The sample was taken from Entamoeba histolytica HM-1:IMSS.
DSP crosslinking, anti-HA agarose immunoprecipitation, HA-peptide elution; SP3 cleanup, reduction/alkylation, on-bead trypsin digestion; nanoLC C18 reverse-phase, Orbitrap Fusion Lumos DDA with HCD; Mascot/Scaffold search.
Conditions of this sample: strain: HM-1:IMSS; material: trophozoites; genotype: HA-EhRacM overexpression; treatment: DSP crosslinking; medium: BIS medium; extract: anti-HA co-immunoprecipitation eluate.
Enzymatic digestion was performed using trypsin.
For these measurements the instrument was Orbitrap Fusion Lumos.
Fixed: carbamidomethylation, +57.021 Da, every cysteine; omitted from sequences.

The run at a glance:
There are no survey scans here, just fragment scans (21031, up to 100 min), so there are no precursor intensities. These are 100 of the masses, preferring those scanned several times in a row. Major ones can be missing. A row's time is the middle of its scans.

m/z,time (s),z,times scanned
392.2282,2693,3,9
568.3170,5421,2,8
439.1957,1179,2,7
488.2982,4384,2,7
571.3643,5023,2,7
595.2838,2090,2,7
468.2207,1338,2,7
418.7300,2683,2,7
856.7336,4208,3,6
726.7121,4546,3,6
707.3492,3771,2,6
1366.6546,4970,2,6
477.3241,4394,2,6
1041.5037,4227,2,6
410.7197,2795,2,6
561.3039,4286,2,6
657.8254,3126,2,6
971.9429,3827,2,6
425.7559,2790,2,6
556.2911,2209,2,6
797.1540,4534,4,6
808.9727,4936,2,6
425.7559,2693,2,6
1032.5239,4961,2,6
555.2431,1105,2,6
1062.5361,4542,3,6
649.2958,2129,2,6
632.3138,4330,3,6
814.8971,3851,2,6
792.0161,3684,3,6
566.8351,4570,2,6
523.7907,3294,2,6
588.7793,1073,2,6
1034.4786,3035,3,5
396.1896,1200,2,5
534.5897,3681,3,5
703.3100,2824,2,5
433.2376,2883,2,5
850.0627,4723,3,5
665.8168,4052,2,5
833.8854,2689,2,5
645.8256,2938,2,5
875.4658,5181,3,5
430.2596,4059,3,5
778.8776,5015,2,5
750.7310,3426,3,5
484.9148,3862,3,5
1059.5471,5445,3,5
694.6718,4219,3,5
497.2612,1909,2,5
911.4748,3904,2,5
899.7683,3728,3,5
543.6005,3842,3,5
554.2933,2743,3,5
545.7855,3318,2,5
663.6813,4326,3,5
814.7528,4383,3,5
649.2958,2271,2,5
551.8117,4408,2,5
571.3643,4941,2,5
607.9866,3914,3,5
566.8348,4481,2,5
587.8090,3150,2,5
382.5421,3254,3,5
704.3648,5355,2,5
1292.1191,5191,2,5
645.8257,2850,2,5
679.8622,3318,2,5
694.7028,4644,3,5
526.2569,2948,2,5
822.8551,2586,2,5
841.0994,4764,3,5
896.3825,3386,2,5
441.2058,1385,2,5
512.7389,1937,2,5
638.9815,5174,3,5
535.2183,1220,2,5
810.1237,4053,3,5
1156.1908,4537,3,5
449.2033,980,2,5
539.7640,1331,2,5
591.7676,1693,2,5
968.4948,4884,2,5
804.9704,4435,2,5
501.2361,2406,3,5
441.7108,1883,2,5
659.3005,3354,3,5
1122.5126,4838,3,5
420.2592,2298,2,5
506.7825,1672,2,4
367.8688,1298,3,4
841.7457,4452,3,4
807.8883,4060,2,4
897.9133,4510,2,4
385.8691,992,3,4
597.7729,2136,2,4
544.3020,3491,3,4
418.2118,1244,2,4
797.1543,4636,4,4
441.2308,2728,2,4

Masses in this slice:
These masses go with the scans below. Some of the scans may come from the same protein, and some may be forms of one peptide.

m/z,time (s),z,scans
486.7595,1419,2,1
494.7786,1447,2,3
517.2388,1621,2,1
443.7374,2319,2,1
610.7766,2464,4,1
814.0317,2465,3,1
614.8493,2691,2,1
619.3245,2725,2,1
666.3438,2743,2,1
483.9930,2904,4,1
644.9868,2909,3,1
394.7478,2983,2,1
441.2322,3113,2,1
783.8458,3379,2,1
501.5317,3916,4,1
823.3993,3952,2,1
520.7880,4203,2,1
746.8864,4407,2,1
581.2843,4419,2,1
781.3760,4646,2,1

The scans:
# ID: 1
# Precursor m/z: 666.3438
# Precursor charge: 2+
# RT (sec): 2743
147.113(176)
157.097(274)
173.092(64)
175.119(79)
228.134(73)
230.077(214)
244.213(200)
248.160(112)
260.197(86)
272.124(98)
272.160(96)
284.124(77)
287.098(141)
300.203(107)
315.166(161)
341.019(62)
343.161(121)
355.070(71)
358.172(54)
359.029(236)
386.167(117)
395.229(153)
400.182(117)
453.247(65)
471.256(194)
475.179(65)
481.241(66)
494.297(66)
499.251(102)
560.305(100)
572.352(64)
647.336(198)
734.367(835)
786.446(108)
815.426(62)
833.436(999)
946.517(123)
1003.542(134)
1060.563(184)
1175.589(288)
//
Suggested sequence: GVDGGIVSSGNELK (prob. 99%)
Source protein: Glutamate-rich WD repeat-containing protein 1 (EHI_052160, C4M856)
Fragment assignments: 833.436 -> y8+, 734.367 -> y7+, 1175.589 -> y12+, 157.097 -> b2+, 230.077 -> int(DGG), 647.336 -> y6+, 471.256 -> a6+, 1060.563 -> y11+, 147.113 -> y1+, 1003.542 -> y10+, 946.517 -> y9+, 343.161 -> int(DGGI), 386.167 -> b5+, 499.251 -> b6+, 560.305 -> y5+, 272.124 -> b3+, 260.197 -> y2+, 228.134 -> int(GGI), 481.241 -> b6-H2O+, 815.426 -> y8-H2O+, 358.172 -> a5+

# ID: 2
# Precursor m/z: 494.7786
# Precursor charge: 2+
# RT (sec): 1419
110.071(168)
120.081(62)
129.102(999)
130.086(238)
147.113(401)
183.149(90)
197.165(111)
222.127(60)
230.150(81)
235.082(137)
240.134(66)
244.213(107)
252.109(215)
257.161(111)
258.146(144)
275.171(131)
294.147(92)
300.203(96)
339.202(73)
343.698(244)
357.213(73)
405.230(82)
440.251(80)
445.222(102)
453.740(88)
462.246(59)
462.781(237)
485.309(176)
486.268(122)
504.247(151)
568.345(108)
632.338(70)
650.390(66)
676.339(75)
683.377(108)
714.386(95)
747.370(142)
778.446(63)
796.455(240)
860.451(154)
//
Suggested sequence: KLDM(+15.99)PIQK (prob. 99%)
Source protein: Transmembrane protein (EHI_153160, C4LSA8)
Fragment assignments: 129.102 -> y1-H2O+, 147.113 -> y1+, 796.455 -> y7-CH4SO+, 130.086 -> y1-NH3+, 462.781 -> precursor-CH4SO++, 485.309 -> y4+, 860.451 -> y7+, 504.247 -> b4+, 258.146 -> y2-NH3+, 747.370 -> y6+, 275.171 -> y2+, 486.268 -> precursor-NH3++, 257.161 -> y2-H2O+, 568.345 -> y5-CH4SO+, 683.377 -> y6-CH4SO+, 714.386 -> b6+, 440.251 -> b4-CH4SO+, 339.202 -> b3-H2O+, 357.213 -> b3+, 632.338 -> y5+, 650.390 -> b6-CH4SO+, 778.446 -> b7-CH4SO+

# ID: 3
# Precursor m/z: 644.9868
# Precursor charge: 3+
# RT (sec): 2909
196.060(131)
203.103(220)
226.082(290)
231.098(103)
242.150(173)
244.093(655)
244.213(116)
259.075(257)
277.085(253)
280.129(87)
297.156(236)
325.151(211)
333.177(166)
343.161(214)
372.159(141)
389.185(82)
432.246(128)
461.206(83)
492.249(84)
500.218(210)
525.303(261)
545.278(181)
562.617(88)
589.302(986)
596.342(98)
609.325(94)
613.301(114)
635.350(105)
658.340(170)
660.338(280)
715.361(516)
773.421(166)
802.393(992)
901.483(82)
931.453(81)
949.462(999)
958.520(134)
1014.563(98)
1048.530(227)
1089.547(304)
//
Suggested sequence: TEQDEIKPGYHFIAER (prob. 90%)
Source protein: Ribosome assembly factor mrt4 (EHI_159790, C4LX57)
Fragment assignments: 1089.547 -> y9+, 203.103 -> a2+, 545.278 -> y9++, 635.350 -> y5+, 231.098 -> b2+, 609.325 -> y10++
Apparently also in the isolation window: EM(+15.99)IQLAPPTM(+15.99)K [z=2] - 277.085 -> b2+, 492.249 -> y4+, 589.302 -> y5+, 660.338 -> y6+, 773.421 -> y7+, 901.483 -> y8+, 1014.563 -> y9+

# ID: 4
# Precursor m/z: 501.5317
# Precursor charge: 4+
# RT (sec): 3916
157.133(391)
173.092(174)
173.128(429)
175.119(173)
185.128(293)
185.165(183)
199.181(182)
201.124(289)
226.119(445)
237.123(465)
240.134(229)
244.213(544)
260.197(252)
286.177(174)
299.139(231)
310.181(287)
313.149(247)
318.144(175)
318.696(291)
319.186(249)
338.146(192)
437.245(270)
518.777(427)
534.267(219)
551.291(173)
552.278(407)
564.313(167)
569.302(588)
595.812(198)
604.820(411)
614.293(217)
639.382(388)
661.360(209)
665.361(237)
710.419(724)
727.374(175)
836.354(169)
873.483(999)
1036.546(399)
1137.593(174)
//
Suggested sequence: QKPQSILATYYAHEILK (prob. 99%)
Source protein: Transmembrane protein (EHI_153160, C4LSA8)
Fragment assignments: 873.483 -> y7+, 710.419 -> y6+, 569.302 -> b5+, 226.119 -> int(PQ), 173.128 -> int(SI-CO), 518.777 -> y8++, 604.820 -> y10++, 552.278 -> b5-NH3+, 1036.546 -> y8+, 157.133 -> int(LA-CO), 639.382 -> y5+, 185.128 -> int(LA), 201.124 -> int(SI), 437.245 -> y7++, 260.197 -> y2+, 313.149 -> int(PQS), 665.361 -> b6-NH3+, 240.134 -> b2-NH3+, 661.360 -> y11++, 595.812 -> y10-H2O++, 338.146 -> int(AHE), 286.177 -> int(LAT), 173.092 -> int(AT), 1137.593 -> y9+, 551.291 -> b5-H2O+

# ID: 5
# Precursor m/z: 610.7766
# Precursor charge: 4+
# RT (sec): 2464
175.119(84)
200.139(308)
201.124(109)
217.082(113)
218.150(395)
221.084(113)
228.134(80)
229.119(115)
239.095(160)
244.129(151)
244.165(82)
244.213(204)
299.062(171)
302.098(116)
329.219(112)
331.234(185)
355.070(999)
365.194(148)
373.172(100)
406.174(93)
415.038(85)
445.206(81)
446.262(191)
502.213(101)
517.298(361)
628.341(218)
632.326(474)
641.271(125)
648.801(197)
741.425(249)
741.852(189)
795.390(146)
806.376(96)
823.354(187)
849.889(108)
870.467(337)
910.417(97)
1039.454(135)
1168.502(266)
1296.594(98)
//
Suggested sequence: NLHM(+15.99)ETSESVKEEDYDADIAK (prob. 99%)
Source protein: Transmembrane protein (EHI_153160, C4LSA8)
Fragment assignments: 632.326 -> y6+, 218.150 -> y2+, 517.298 -> y5+, 200.139 -> a2+, 1168.502 -> y10+, 648.801 -> y11++, 446.262 -> y4+, 741.852 -> y13++, 823.354 -> b14++, 331.234 -> y3+, 365.194 -> b3+, 795.390 -> y7+, 1039.454 -> y9+, 641.271 -> b5+, 302.098 -> int(DAD), 229.119 -> int(DI), 217.082 -> int(SE), 201.124 -> y2-NH3+, 849.889 -> y15++, 502.213 -> int(KEED), 1296.594 -> y11+, 910.417 -> y8+, 806.376 -> y14++, 406.174 -> b7-H2O++, 228.134 -> b2+

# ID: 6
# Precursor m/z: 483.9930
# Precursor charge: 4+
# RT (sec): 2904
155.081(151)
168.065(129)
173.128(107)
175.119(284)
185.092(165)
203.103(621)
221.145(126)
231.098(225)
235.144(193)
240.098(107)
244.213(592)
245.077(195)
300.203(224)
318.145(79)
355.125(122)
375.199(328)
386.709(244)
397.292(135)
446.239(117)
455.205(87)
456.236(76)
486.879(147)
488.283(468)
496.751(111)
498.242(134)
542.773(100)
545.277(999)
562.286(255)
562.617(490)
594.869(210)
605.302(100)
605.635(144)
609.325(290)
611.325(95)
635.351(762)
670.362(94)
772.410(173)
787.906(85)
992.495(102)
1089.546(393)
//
Same neutral mass as scan 3, at another charge and at about the same time. The peaks in common include that scan's b2+, y5+, y9+, y9++ and y10++.
Suggested sequence: TEQDEIKPGYHFIAER (prob. 99%)
Source protein: Ribosome assembly factor mrt4 (EHI_159790, C4LX57)
Fragment assignments: 545.277 -> y9++, 635.351 -> y5+, 203.103 -> a2+, 488.283 -> y4+, 1089.546 -> y9+, 375.199 -> y3+, 609.325 -> y10++, 175.119 -> y1+, 386.709 -> y6++, 231.098 -> b2+, 245.077 -> int(DE), 772.410 -> y6+, 155.081 -> int(PG), 446.239 -> int(KPGY), 496.751 -> y8++, 992.495 -> y8+, 455.205 -> int(PGYH), 787.906 -> y13++, 318.145 -> int(PGY)

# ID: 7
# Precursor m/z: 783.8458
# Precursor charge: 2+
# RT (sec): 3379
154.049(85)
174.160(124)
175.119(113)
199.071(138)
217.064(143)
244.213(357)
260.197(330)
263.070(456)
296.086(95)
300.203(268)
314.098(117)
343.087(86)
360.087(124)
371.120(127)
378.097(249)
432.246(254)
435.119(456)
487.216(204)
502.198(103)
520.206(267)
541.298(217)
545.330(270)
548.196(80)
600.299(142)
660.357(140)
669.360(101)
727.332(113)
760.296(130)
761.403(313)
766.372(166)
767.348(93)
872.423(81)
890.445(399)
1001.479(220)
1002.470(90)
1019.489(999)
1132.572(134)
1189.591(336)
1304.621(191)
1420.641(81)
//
Suggested sequence: M(+15.99)DDGIEETDLGDIK (prob. 99%)
Source protein: Glutamate-rich WD repeat-containing protein 1 (EHI_052160, C4M856)
Fragment assignments: 1019.489 -> y9+, 435.119 -> b4+, 263.070 -> b2+, 890.445 -> y8+, 1189.591 -> y11+, 260.197 -> y2+, 761.403 -> y7+, 545.330 -> y5+, 520.206 -> a5+, 432.246 -> y4+, 378.097 -> b3+, 1001.479 -> y9-H2O+, 1304.621 -> y12+, 660.357 -> y6+, 199.071 -> b2-CH4SO+, 1132.572 -> y10+, 371.120 -> b4-CH4SO+, 360.087 -> b3-H2O+, 314.098 -> b3-CH4SO+, 1002.470 -> y9-NH3+, 548.196 -> b5+

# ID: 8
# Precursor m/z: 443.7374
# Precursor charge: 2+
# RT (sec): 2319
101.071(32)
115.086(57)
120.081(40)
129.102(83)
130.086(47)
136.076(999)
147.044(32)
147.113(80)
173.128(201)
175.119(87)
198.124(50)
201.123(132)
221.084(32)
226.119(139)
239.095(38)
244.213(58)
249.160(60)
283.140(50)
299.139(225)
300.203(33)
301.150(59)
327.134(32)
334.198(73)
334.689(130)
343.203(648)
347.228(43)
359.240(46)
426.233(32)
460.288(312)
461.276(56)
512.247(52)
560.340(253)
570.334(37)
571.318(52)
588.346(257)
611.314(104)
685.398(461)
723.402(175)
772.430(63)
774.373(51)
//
Suggested sequence: YYVNSIK (prob. 99%)
Source protein: Transmembrane protein (EHI_153160, C4LSA8)
Fragment assignments: 136.076 -> Y immonium, 560.340 -> y5+, 299.139 -> a2+, 723.402 -> y6+, 129.102 -> y1-H2O+, 147.113 -> y1+, 301.150 -> int(VNS), 461.276 -> y4+, 283.140 -> int(VNS-H2O), 130.086 -> y1-NH3+, 347.228 -> y3+, 327.134 -> b2+
Apparently also in the isolation window: LSPQTALR [z=2] - 175.119 -> y1+, 201.123 -> b2+, 359.240 -> y3+, 426.233 -> b4+, 460.288 -> y4+, 588.346 -> y5+, 685.398 -> y6+, 772.430 -> y7+

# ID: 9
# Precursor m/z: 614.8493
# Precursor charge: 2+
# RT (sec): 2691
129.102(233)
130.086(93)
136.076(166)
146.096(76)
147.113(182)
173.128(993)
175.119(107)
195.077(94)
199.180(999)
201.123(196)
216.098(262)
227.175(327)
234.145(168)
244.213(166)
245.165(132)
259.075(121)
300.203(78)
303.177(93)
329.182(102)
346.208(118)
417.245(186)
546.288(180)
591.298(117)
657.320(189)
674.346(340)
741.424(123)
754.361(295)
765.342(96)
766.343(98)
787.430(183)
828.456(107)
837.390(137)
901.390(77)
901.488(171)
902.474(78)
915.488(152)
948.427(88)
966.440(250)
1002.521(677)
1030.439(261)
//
Suggested sequence: LITNIQEAAQK (prob. 99%)
Source protein: Ribosome assembly factor mrt4 (EHI_159790, C4LX57)
Fragment assignments: 199.180 -> a2+, 1002.521 -> y9+, 674.346 -> y6+, 227.175 -> b2+, 216.098 -> int(TN), 129.102 -> y1-H2O+, 657.320 -> y6-NH3+, 417.245 -> y4+, 787.430 -> y7+, 147.113 -> y1+, 546.288 -> y5+, 346.208 -> y3+, 329.182 -> y3-NH3+, 130.086 -> y1-NH3+
Apparently also in the isolation window: SIEM(+15.99)YDEISK [z=2] - 201.123 -> b2+, 234.145 -> y2+, 591.298 -> y5+, 754.361 -> y6+, 901.390 -> y7+, 1030.439 -> y8+

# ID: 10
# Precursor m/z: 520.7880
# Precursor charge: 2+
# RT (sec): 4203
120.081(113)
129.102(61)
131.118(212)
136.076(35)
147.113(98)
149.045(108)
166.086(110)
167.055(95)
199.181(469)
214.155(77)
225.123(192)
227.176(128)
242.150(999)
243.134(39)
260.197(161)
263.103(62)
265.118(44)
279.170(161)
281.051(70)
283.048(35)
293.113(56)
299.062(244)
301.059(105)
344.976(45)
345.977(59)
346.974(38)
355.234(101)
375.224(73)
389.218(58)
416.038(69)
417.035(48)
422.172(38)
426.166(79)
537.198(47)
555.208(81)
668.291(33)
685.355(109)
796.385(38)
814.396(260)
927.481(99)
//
Suggested sequence: LLEYFDIK (prob. 99%)
Source protein: Ribosome assembly factor mrt4 (EHI_159790, C4LX57)
Fragment assignments: 199.181 -> a2+, 814.396 -> y6+, 260.197 -> y2+, 227.176 -> b2+, 120.081 -> F immonium, 685.355 -> y5+, 927.481 -> y7+, 147.113 -> y1+, 555.208 -> int(EYFD), 426.166 -> int(YFD), 375.224 -> y3+, 129.102 -> y1-H2O+, 796.385 -> y6-H2O+, 136.076 -> Y immonium

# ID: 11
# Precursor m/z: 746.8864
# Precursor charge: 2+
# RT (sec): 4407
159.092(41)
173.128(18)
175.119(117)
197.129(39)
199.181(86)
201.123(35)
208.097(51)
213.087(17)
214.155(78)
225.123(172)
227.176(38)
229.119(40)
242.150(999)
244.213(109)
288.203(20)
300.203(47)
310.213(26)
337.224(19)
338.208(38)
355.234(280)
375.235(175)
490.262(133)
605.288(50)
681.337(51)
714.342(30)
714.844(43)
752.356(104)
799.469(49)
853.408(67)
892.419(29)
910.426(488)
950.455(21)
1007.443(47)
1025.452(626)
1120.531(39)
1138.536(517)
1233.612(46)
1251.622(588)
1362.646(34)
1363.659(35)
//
Suggested sequence: LQLLDGTFDDSLR (prob. 99%)
Source protein: Transmembrane protein (EHI_153160, C4LSA8)
Fragment assignments: 242.150 -> b2+, 1025.452 -> y9+, 1251.622 -> y11+, 1138.536 -> y10+, 910.426 -> y8+, 355.234 -> b3+, 375.235 -> y3+, 225.123 -> b2-NH3+, 490.262 -> y4+, 175.119 -> y1+, 752.356 -> y6+, 199.181 -> int(LL-CO), 214.155 -> a2+, 853.408 -> y7+, 681.337 -> y12-H2O++, 605.288 -> y5+, 1007.443 -> y9-H2O+, 1233.612 -> y11-H2O+, 229.119 -> int(LD), 1120.531 -> y10-H2O+, 338.208 -> b3-NH3+, 227.176 -> int(LL), 201.123 -> int(SL), 1363.659 -> y12-NH3+ isotope, 1362.646 -> y12-NH3+, 892.419 -> y8-H2O+, 288.203 -> y2+, 337.224 -> b3-H2O+, 173.128 -> int(SL-CO)

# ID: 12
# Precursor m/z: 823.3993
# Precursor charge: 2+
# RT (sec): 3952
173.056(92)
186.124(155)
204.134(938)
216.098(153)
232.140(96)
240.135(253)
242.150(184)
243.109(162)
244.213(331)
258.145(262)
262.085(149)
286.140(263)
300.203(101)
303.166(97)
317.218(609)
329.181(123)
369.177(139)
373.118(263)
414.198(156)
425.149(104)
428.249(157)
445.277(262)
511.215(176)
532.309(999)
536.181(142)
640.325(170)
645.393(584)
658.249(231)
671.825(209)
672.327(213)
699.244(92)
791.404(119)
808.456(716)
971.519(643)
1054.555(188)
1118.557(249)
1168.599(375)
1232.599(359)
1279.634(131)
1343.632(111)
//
Suggested sequence: N(+0.98)GIQNM(+15.99)YYLSQLGK (prob. 98%)
Source protein: Transmembrane protein (EHI_153160, C4LSA8)
Fragment assignments: 532.309 -> y5+, 204.134 -> y2+, 808.456 -> y7+, 971.519 -> y8+, 317.218 -> y3+, 645.393 -> y6+, 1168.599 -> y10-CH4SO+, 1232.599 -> y10+, 286.140 -> b3+, 445.277 -> y4+, 258.145 -> a3+, 1118.557 -> y9+, 658.249 -> b6-NH3+, 672.327 -> y11-H2O++ isotope, 671.825 -> y11-H2O++, 1054.555 -> y9-CH4SO+, 242.150 -> int(IQ), 511.215 -> b5-NH3+, 243.109 -> int(QN), 428.249 -> y4-NH3+, 414.198 -> b4+, 186.124 -> y2-H2O+, 216.098 -> int(SQ), 262.085 -> int(NM(+15.99)), 329.181 -> int(LSQ), 791.404 -> precursor-CH4SO++, 1343.632 -> y11-NH3+, 425.149 -> int(NM(+15.99)Y), 173.056 -> b2+

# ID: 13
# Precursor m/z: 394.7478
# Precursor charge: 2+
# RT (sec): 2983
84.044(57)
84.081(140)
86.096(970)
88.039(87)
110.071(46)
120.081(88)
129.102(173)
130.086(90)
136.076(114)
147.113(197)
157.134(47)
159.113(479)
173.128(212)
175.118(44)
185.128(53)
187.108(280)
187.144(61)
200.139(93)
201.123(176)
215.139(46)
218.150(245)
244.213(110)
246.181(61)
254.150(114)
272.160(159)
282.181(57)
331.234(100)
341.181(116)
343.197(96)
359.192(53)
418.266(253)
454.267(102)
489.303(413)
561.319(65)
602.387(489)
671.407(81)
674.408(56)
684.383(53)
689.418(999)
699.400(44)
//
Suggested sequence: VSLASLAK (prob. 99%)
Source protein: Transmembrane protein (EHI_153160, C4LSA8)
Fragment assignments: 689.418 -> y7+, 86.096 -> L/I immonium, 602.387 -> y6+, 159.113 -> a2+, 489.303 -> y5+, 187.108 -> b2+, 418.266 -> y4+, 218.150 -> y2+, 147.113 -> y1+, 201.123 -> y2-NH3+, 129.102 -> y1-H2O+, 272.160 -> int(SLA), 84.081 -> K-NH3 immonium, 254.150 -> int(SLA-H2O), 331.234 -> y3+, 343.197 -> int(ASLA), 200.139 -> y2-H2O+, 130.086 -> y1-NH3+, 671.407 -> y7-H2O+, 282.181 -> b3-H2O+, 359.192 -> int(SLAS), 185.128 -> int(LA), 157.134 -> int(LA-CO)

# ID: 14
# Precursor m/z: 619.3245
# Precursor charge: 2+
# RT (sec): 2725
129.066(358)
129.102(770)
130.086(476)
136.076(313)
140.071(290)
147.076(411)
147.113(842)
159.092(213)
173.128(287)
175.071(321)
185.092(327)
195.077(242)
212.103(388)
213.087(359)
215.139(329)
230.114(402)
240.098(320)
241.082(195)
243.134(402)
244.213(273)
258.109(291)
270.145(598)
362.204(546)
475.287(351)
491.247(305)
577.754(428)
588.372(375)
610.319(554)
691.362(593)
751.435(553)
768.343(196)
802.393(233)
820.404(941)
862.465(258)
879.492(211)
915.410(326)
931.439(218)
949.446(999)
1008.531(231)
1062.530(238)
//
Suggested sequence: QTEQYLNTIK (prob. 99%)
Source protein: Transmembrane protein (EHI_153160, C4LSA8)
Fragment assignments: 147.113 -> y1+, 129.102 -> y1-H2O+, 610.319 -> precursor-H2O++, 751.435 -> y6+, 130.086 -> y1-NH3+, 230.114 -> b2+, 212.103 -> b2-H2O+, 588.372 -> y5+, 213.087 -> b2-NH3+, 475.287 -> y4+, 136.076 -> Y immonium, 862.465 -> y7-NH3+, 1008.531 -> y8+, 879.492 -> y7+
Apparently also in the isolation window: SSLEESLESQK [z=2] - 175.071 -> b2+, 362.204 -> y3+, 491.247 -> y4+, 691.362 -> y6+, 820.404 -> y7+, 949.446 -> y8+, 1062.530 -> y9+

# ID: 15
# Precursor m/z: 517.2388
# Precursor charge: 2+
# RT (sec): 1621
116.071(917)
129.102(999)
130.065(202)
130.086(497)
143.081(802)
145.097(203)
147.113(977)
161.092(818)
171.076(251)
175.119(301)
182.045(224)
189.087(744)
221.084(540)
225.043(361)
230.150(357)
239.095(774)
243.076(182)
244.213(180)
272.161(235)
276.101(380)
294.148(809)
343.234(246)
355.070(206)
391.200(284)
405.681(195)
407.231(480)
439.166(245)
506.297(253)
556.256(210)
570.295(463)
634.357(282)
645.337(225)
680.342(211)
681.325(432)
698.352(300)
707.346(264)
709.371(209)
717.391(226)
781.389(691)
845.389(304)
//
Suggested sequence: STM(+15.99)QYIM(+15.99)K (prob. 99%)
Source protein: Transmembrane protein (EHI_153160, C4LSA8)
Fragment assignments: 129.102 -> y1-H2O+, 147.113 -> y1+, 161.092 -> a2+, 294.148 -> y2+, 189.087 -> b2+, 781.389 -> y6-CH4SO+, 130.086 -> y1-NH3+, 407.231 -> y3+, 570.295 -> y4+, 681.325 -> y5-NH3+, 230.150 -> y2-CH4SO+, 845.389 -> y6+, 698.352 -> y5+, 634.357 -> y5-CH4SO+, 506.297 -> y4-CH4SO+, 171.076 -> b2-H2O+, 343.234 -> y3-CH4SO+, 439.166 -> int(M(+15.99)QY)

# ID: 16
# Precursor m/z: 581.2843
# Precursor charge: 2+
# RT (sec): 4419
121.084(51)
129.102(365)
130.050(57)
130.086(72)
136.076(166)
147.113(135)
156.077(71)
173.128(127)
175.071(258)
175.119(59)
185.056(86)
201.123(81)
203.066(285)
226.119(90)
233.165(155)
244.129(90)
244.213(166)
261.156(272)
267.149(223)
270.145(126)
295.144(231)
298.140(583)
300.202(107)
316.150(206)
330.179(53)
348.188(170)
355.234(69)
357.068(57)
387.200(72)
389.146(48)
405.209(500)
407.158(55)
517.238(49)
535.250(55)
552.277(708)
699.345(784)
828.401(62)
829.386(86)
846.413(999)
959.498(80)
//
Suggested sequence: DSIFFFGSNK (prob. 99%)
Source protein: Ribosome assembly factor mrt4 (EHI_159790, C4LX57)
Fragment assignments: 846.413 -> y7+, 699.345 -> y6+, 552.277 -> y5+, 298.140 -> b3-H2O+, 405.209 -> y4+, 129.102 -> y1-H2O+, 203.066 -> b2+, 261.156 -> y2+, 175.071 -> a2+, 295.144 -> int(FF), 267.149 -> int(FF-CO), 316.150 -> b3+, 348.188 -> y3+, 147.113 -> y1+, 173.128 -> int(SI-CO), 244.129 -> y2-NH3+, 185.056 -> b2-H2O+, 829.386 -> y7-NH3+, 201.123 -> int(SI), 959.498 -> y8+, 130.086 -> y1-NH3+, 387.200 -> y4-H2O+, 828.401 -> y7-H2O+, 535.250 -> y5-NH3+, 330.179 -> y3-H2O+

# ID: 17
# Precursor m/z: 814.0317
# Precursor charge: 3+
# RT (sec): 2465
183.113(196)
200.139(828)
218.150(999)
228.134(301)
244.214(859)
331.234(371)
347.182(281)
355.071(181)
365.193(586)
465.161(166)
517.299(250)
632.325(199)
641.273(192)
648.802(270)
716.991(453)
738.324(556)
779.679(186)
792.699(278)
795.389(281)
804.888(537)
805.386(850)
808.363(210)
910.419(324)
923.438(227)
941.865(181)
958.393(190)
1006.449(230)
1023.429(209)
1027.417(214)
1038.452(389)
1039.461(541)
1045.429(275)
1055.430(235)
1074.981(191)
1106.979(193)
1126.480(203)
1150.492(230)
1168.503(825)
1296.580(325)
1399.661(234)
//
Same neutral mass as scan 5, in a different charge state and at about the same time. Shared peaks include that scan's y3+, y5+, y6+, y7+, y8+, y9+, y10+ and y11++.
Suggested sequence: NLHM(+15.99)ETSESVKEEDYDADIAK (prob. 99%)
Source protein: Transmembrane protein (EHI_153160, C4LSA8)
Fragment assignments: 218.150 -> y2+, 200.139 -> a2+, 1168.503 -> y10+, 365.193 -> b3+, 738.324 -> y19+++, 1039.461 -> y9+, 1038.452 -> y18++, 331.234 -> y3+, 910.419 -> y8+, 228.134 -> b2+, 347.182 -> b3-H2O+, 795.389 -> y7+, 792.699 -> precursor-CH4SO+++, 1045.429 -> b9+, 648.802 -> y11++, 517.299 -> y5+, 1055.430 -> b18++, 1150.492 -> y10-H2O+, 1006.449 -> y18-CH4SO++, 1027.417 -> b9-H2O+, 808.363 -> precursor-NH3+++, 1126.480 -> b10-H2O+, 632.325 -> y6+, 1106.979 -> y19++, 641.273 -> b5+, 1074.981 -> y19-CH4SO++, 958.393 -> b8+, 465.161 -> int(DYDA)

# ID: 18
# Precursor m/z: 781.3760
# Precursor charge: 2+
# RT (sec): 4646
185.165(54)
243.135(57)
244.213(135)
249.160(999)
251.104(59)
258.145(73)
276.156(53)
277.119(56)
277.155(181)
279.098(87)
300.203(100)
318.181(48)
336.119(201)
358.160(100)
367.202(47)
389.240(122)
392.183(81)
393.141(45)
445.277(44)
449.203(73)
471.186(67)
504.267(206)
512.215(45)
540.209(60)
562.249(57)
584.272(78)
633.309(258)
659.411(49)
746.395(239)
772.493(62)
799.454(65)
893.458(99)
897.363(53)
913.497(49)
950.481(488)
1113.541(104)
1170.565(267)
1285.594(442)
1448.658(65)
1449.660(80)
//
Suggested sequence: LYDGYGFIEDLEK (prob. 99%)
Source protein: Transmembrane protein (EHI_153160, C4LSA8)
Fragment assignments: 249.160 -> a2+, 950.481 -> y8+, 1285.594 -> y11+, 1170.565 -> y10+, 633.309 -> y5+, 746.395 -> y6+, 504.267 -> y4+, 336.119 -> int(YDG), 277.155 -> b2+, 389.240 -> y3+, 1113.541 -> y9+, 358.160 -> int(IED), 893.458 -> y7+, 279.098 -> int(YD), 392.183 -> b3+, 1449.660 -> y12+ isotope, 258.145 -> y2-H2O+, 449.203 -> b4+, 1448.658 -> y12+, 251.104 -> int(YD-CO), 243.135 -> int(IE), 276.156 -> y2+, 318.181 -> int(GFI), 393.141 -> int(DGYG)

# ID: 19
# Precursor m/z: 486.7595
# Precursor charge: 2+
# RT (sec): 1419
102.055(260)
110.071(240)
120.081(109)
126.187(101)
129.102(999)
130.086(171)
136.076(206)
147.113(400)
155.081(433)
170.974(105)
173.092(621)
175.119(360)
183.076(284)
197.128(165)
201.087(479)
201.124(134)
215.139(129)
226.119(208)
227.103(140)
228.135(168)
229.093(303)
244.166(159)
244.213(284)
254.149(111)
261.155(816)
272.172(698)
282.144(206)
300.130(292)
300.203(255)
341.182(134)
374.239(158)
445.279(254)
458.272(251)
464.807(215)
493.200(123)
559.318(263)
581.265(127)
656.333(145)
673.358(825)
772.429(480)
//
Suggested sequence: EAVNNAINK (prob. 99%)
Source protein: Transmembrane protein (EHI_153160, C4LSA8)
Fragment assignments: 129.102 -> y1-H2O+, 673.358 -> y6+, 261.155 -> y2+, 173.092 -> a2+, 772.429 -> y7+, 201.087 -> b2+, 147.113 -> y1+, 229.093 -> int(NN), 300.130 -> int(NNA), 183.076 -> b2-H2O+, 559.318 -> y5+, 102.055 -> a1+, 445.279 -> y4+, 282.144 -> b3-H2O+, 130.086 -> y1-NH3+, 228.135 -> int(IN), 374.239 -> y3+, 656.333 -> y6-NH3+, 581.265 -> b6-H2O+

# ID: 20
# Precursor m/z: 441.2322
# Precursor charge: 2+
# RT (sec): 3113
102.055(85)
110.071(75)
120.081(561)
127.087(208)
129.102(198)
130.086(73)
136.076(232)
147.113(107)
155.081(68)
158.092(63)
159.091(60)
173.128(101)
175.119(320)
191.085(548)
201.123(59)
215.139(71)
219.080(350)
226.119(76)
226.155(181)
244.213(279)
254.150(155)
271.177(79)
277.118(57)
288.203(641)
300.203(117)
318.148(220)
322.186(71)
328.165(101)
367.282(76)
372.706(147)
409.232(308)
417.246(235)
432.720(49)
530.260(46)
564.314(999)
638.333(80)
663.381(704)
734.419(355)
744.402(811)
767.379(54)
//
Suggested sequence: M(+15.99)AVFEIR (prob. 99%)
Source protein: Ribosome assembly factor mrt4 (EHI_159790, C4LX57)
Fragment assignments: 564.314 -> y4+, 663.381 -> y5+, 288.203 -> y2+, 120.081 -> F immonium, 191.085 -> a2+, 734.419 -> y6+, 219.080 -> b2+, 175.119 -> y1+, 409.232 -> precursor-CH4SO++, 417.246 -> y3+, 318.148 -> b3+, 254.150 -> b3-CH4SO+, 102.055 -> E immonium, 271.177 -> y2-NH3+, 155.081 -> b2-CH4SO+, 158.092 -> y1-NH3+, 277.118 -> int(FE), 432.720 -> precursor-NH3++, 530.260 -> b5-CH4SO+

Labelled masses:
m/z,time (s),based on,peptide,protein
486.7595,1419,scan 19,EAVNNAINK,Transmembrane protein (C4LSA8)
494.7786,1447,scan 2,KLDM(+15.99)PIQK,Transmembrane protein (C4LSA8)
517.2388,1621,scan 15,STM(+15.99)QYIM(+15.99)K,Transmembrane protein (C4LSA8)
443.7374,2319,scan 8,YYVNSIK,Transmembrane protein (C4LSA8)
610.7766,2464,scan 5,NLHM(+15.99)ETSESVKEEDYDADIAK,Transmembrane protein (C4LSA8)
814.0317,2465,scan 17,NLHM(+15.99)ETSESVKEEDYDADIAK,Transmembrane protein (C4LSA8)
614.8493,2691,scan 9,LITNIQEAAQK,Ribosome assembly factor mrt4 (C4LX57)
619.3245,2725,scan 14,QTEQYLNTIK,Transmembrane protein (C4LSA8)
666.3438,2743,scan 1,GVDGGIVSSGNELK,Glutamate-rich WD repeat-containing protein 1 (C4M856)
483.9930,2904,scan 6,TEQDEIKPGYHFIAER,Ribosome assembly factor mrt4 (C4LX57)
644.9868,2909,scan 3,TEQDEIKPGYHFIAER,Ribosome assembly factor mrt4 (C4LX57)
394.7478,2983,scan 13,VSLASLAK,Transmembrane protein (C4LSA8)
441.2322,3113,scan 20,M(+15.99)AVFEIR,Ribosome assembly factor mrt4 (C4LX57)
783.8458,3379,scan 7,M(+15.99)DDGIEETDLGDIK,Glutamate-rich WD repeat-containing protein 1 (C4M856)
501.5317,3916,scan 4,QKPQSILATYYAHEILK,Transmembrane protein (C4LSA8)
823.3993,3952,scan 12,N(+0.98)GIQNM(+15.99)YYLSQLGK,Transmembrane protein (C4LSA8)
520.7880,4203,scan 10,LLEYFDIK,Ribosome assembly factor mrt4 (C4LX57)
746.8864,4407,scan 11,LQLLDGTFDDSLR,Transmembrane protein (C4LSA8)
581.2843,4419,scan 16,DSIFFFGSNK,Ribosome assembly factor mrt4 (C4LX57)
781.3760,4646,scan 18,LYDGYGFIEDLEK,Transmembrane protein (C4LSA8)

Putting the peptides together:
- Scans 1 and 7: 2 peptides of Glutamate-rich WD repeat-containing protein 1 (EHI_052160, C4M856). These scans cover residues 75-88 and 271-284 of its 517 residues.
- Scans 2, 4, 5, 8, 11, 12, 13, 14, 15, 17, 18 and 19: 11 peptides of Transmembrane protein (EHI_153160, C4LSA8). These scans cover residues 95-101, 103-137, 147-159, 188-204, 214-223, 267-275, 283-295, 313-328 and 581-588 of its 593 residues.
- Scans 3, 6, 9, 10, 16 and 20: 5 peptides of Ribosome assembly factor mrt4 (EHI_159790, C4LX57). These scans cover residues 19-29, 55-64, 73-88 and 181-195 of its 226 residues.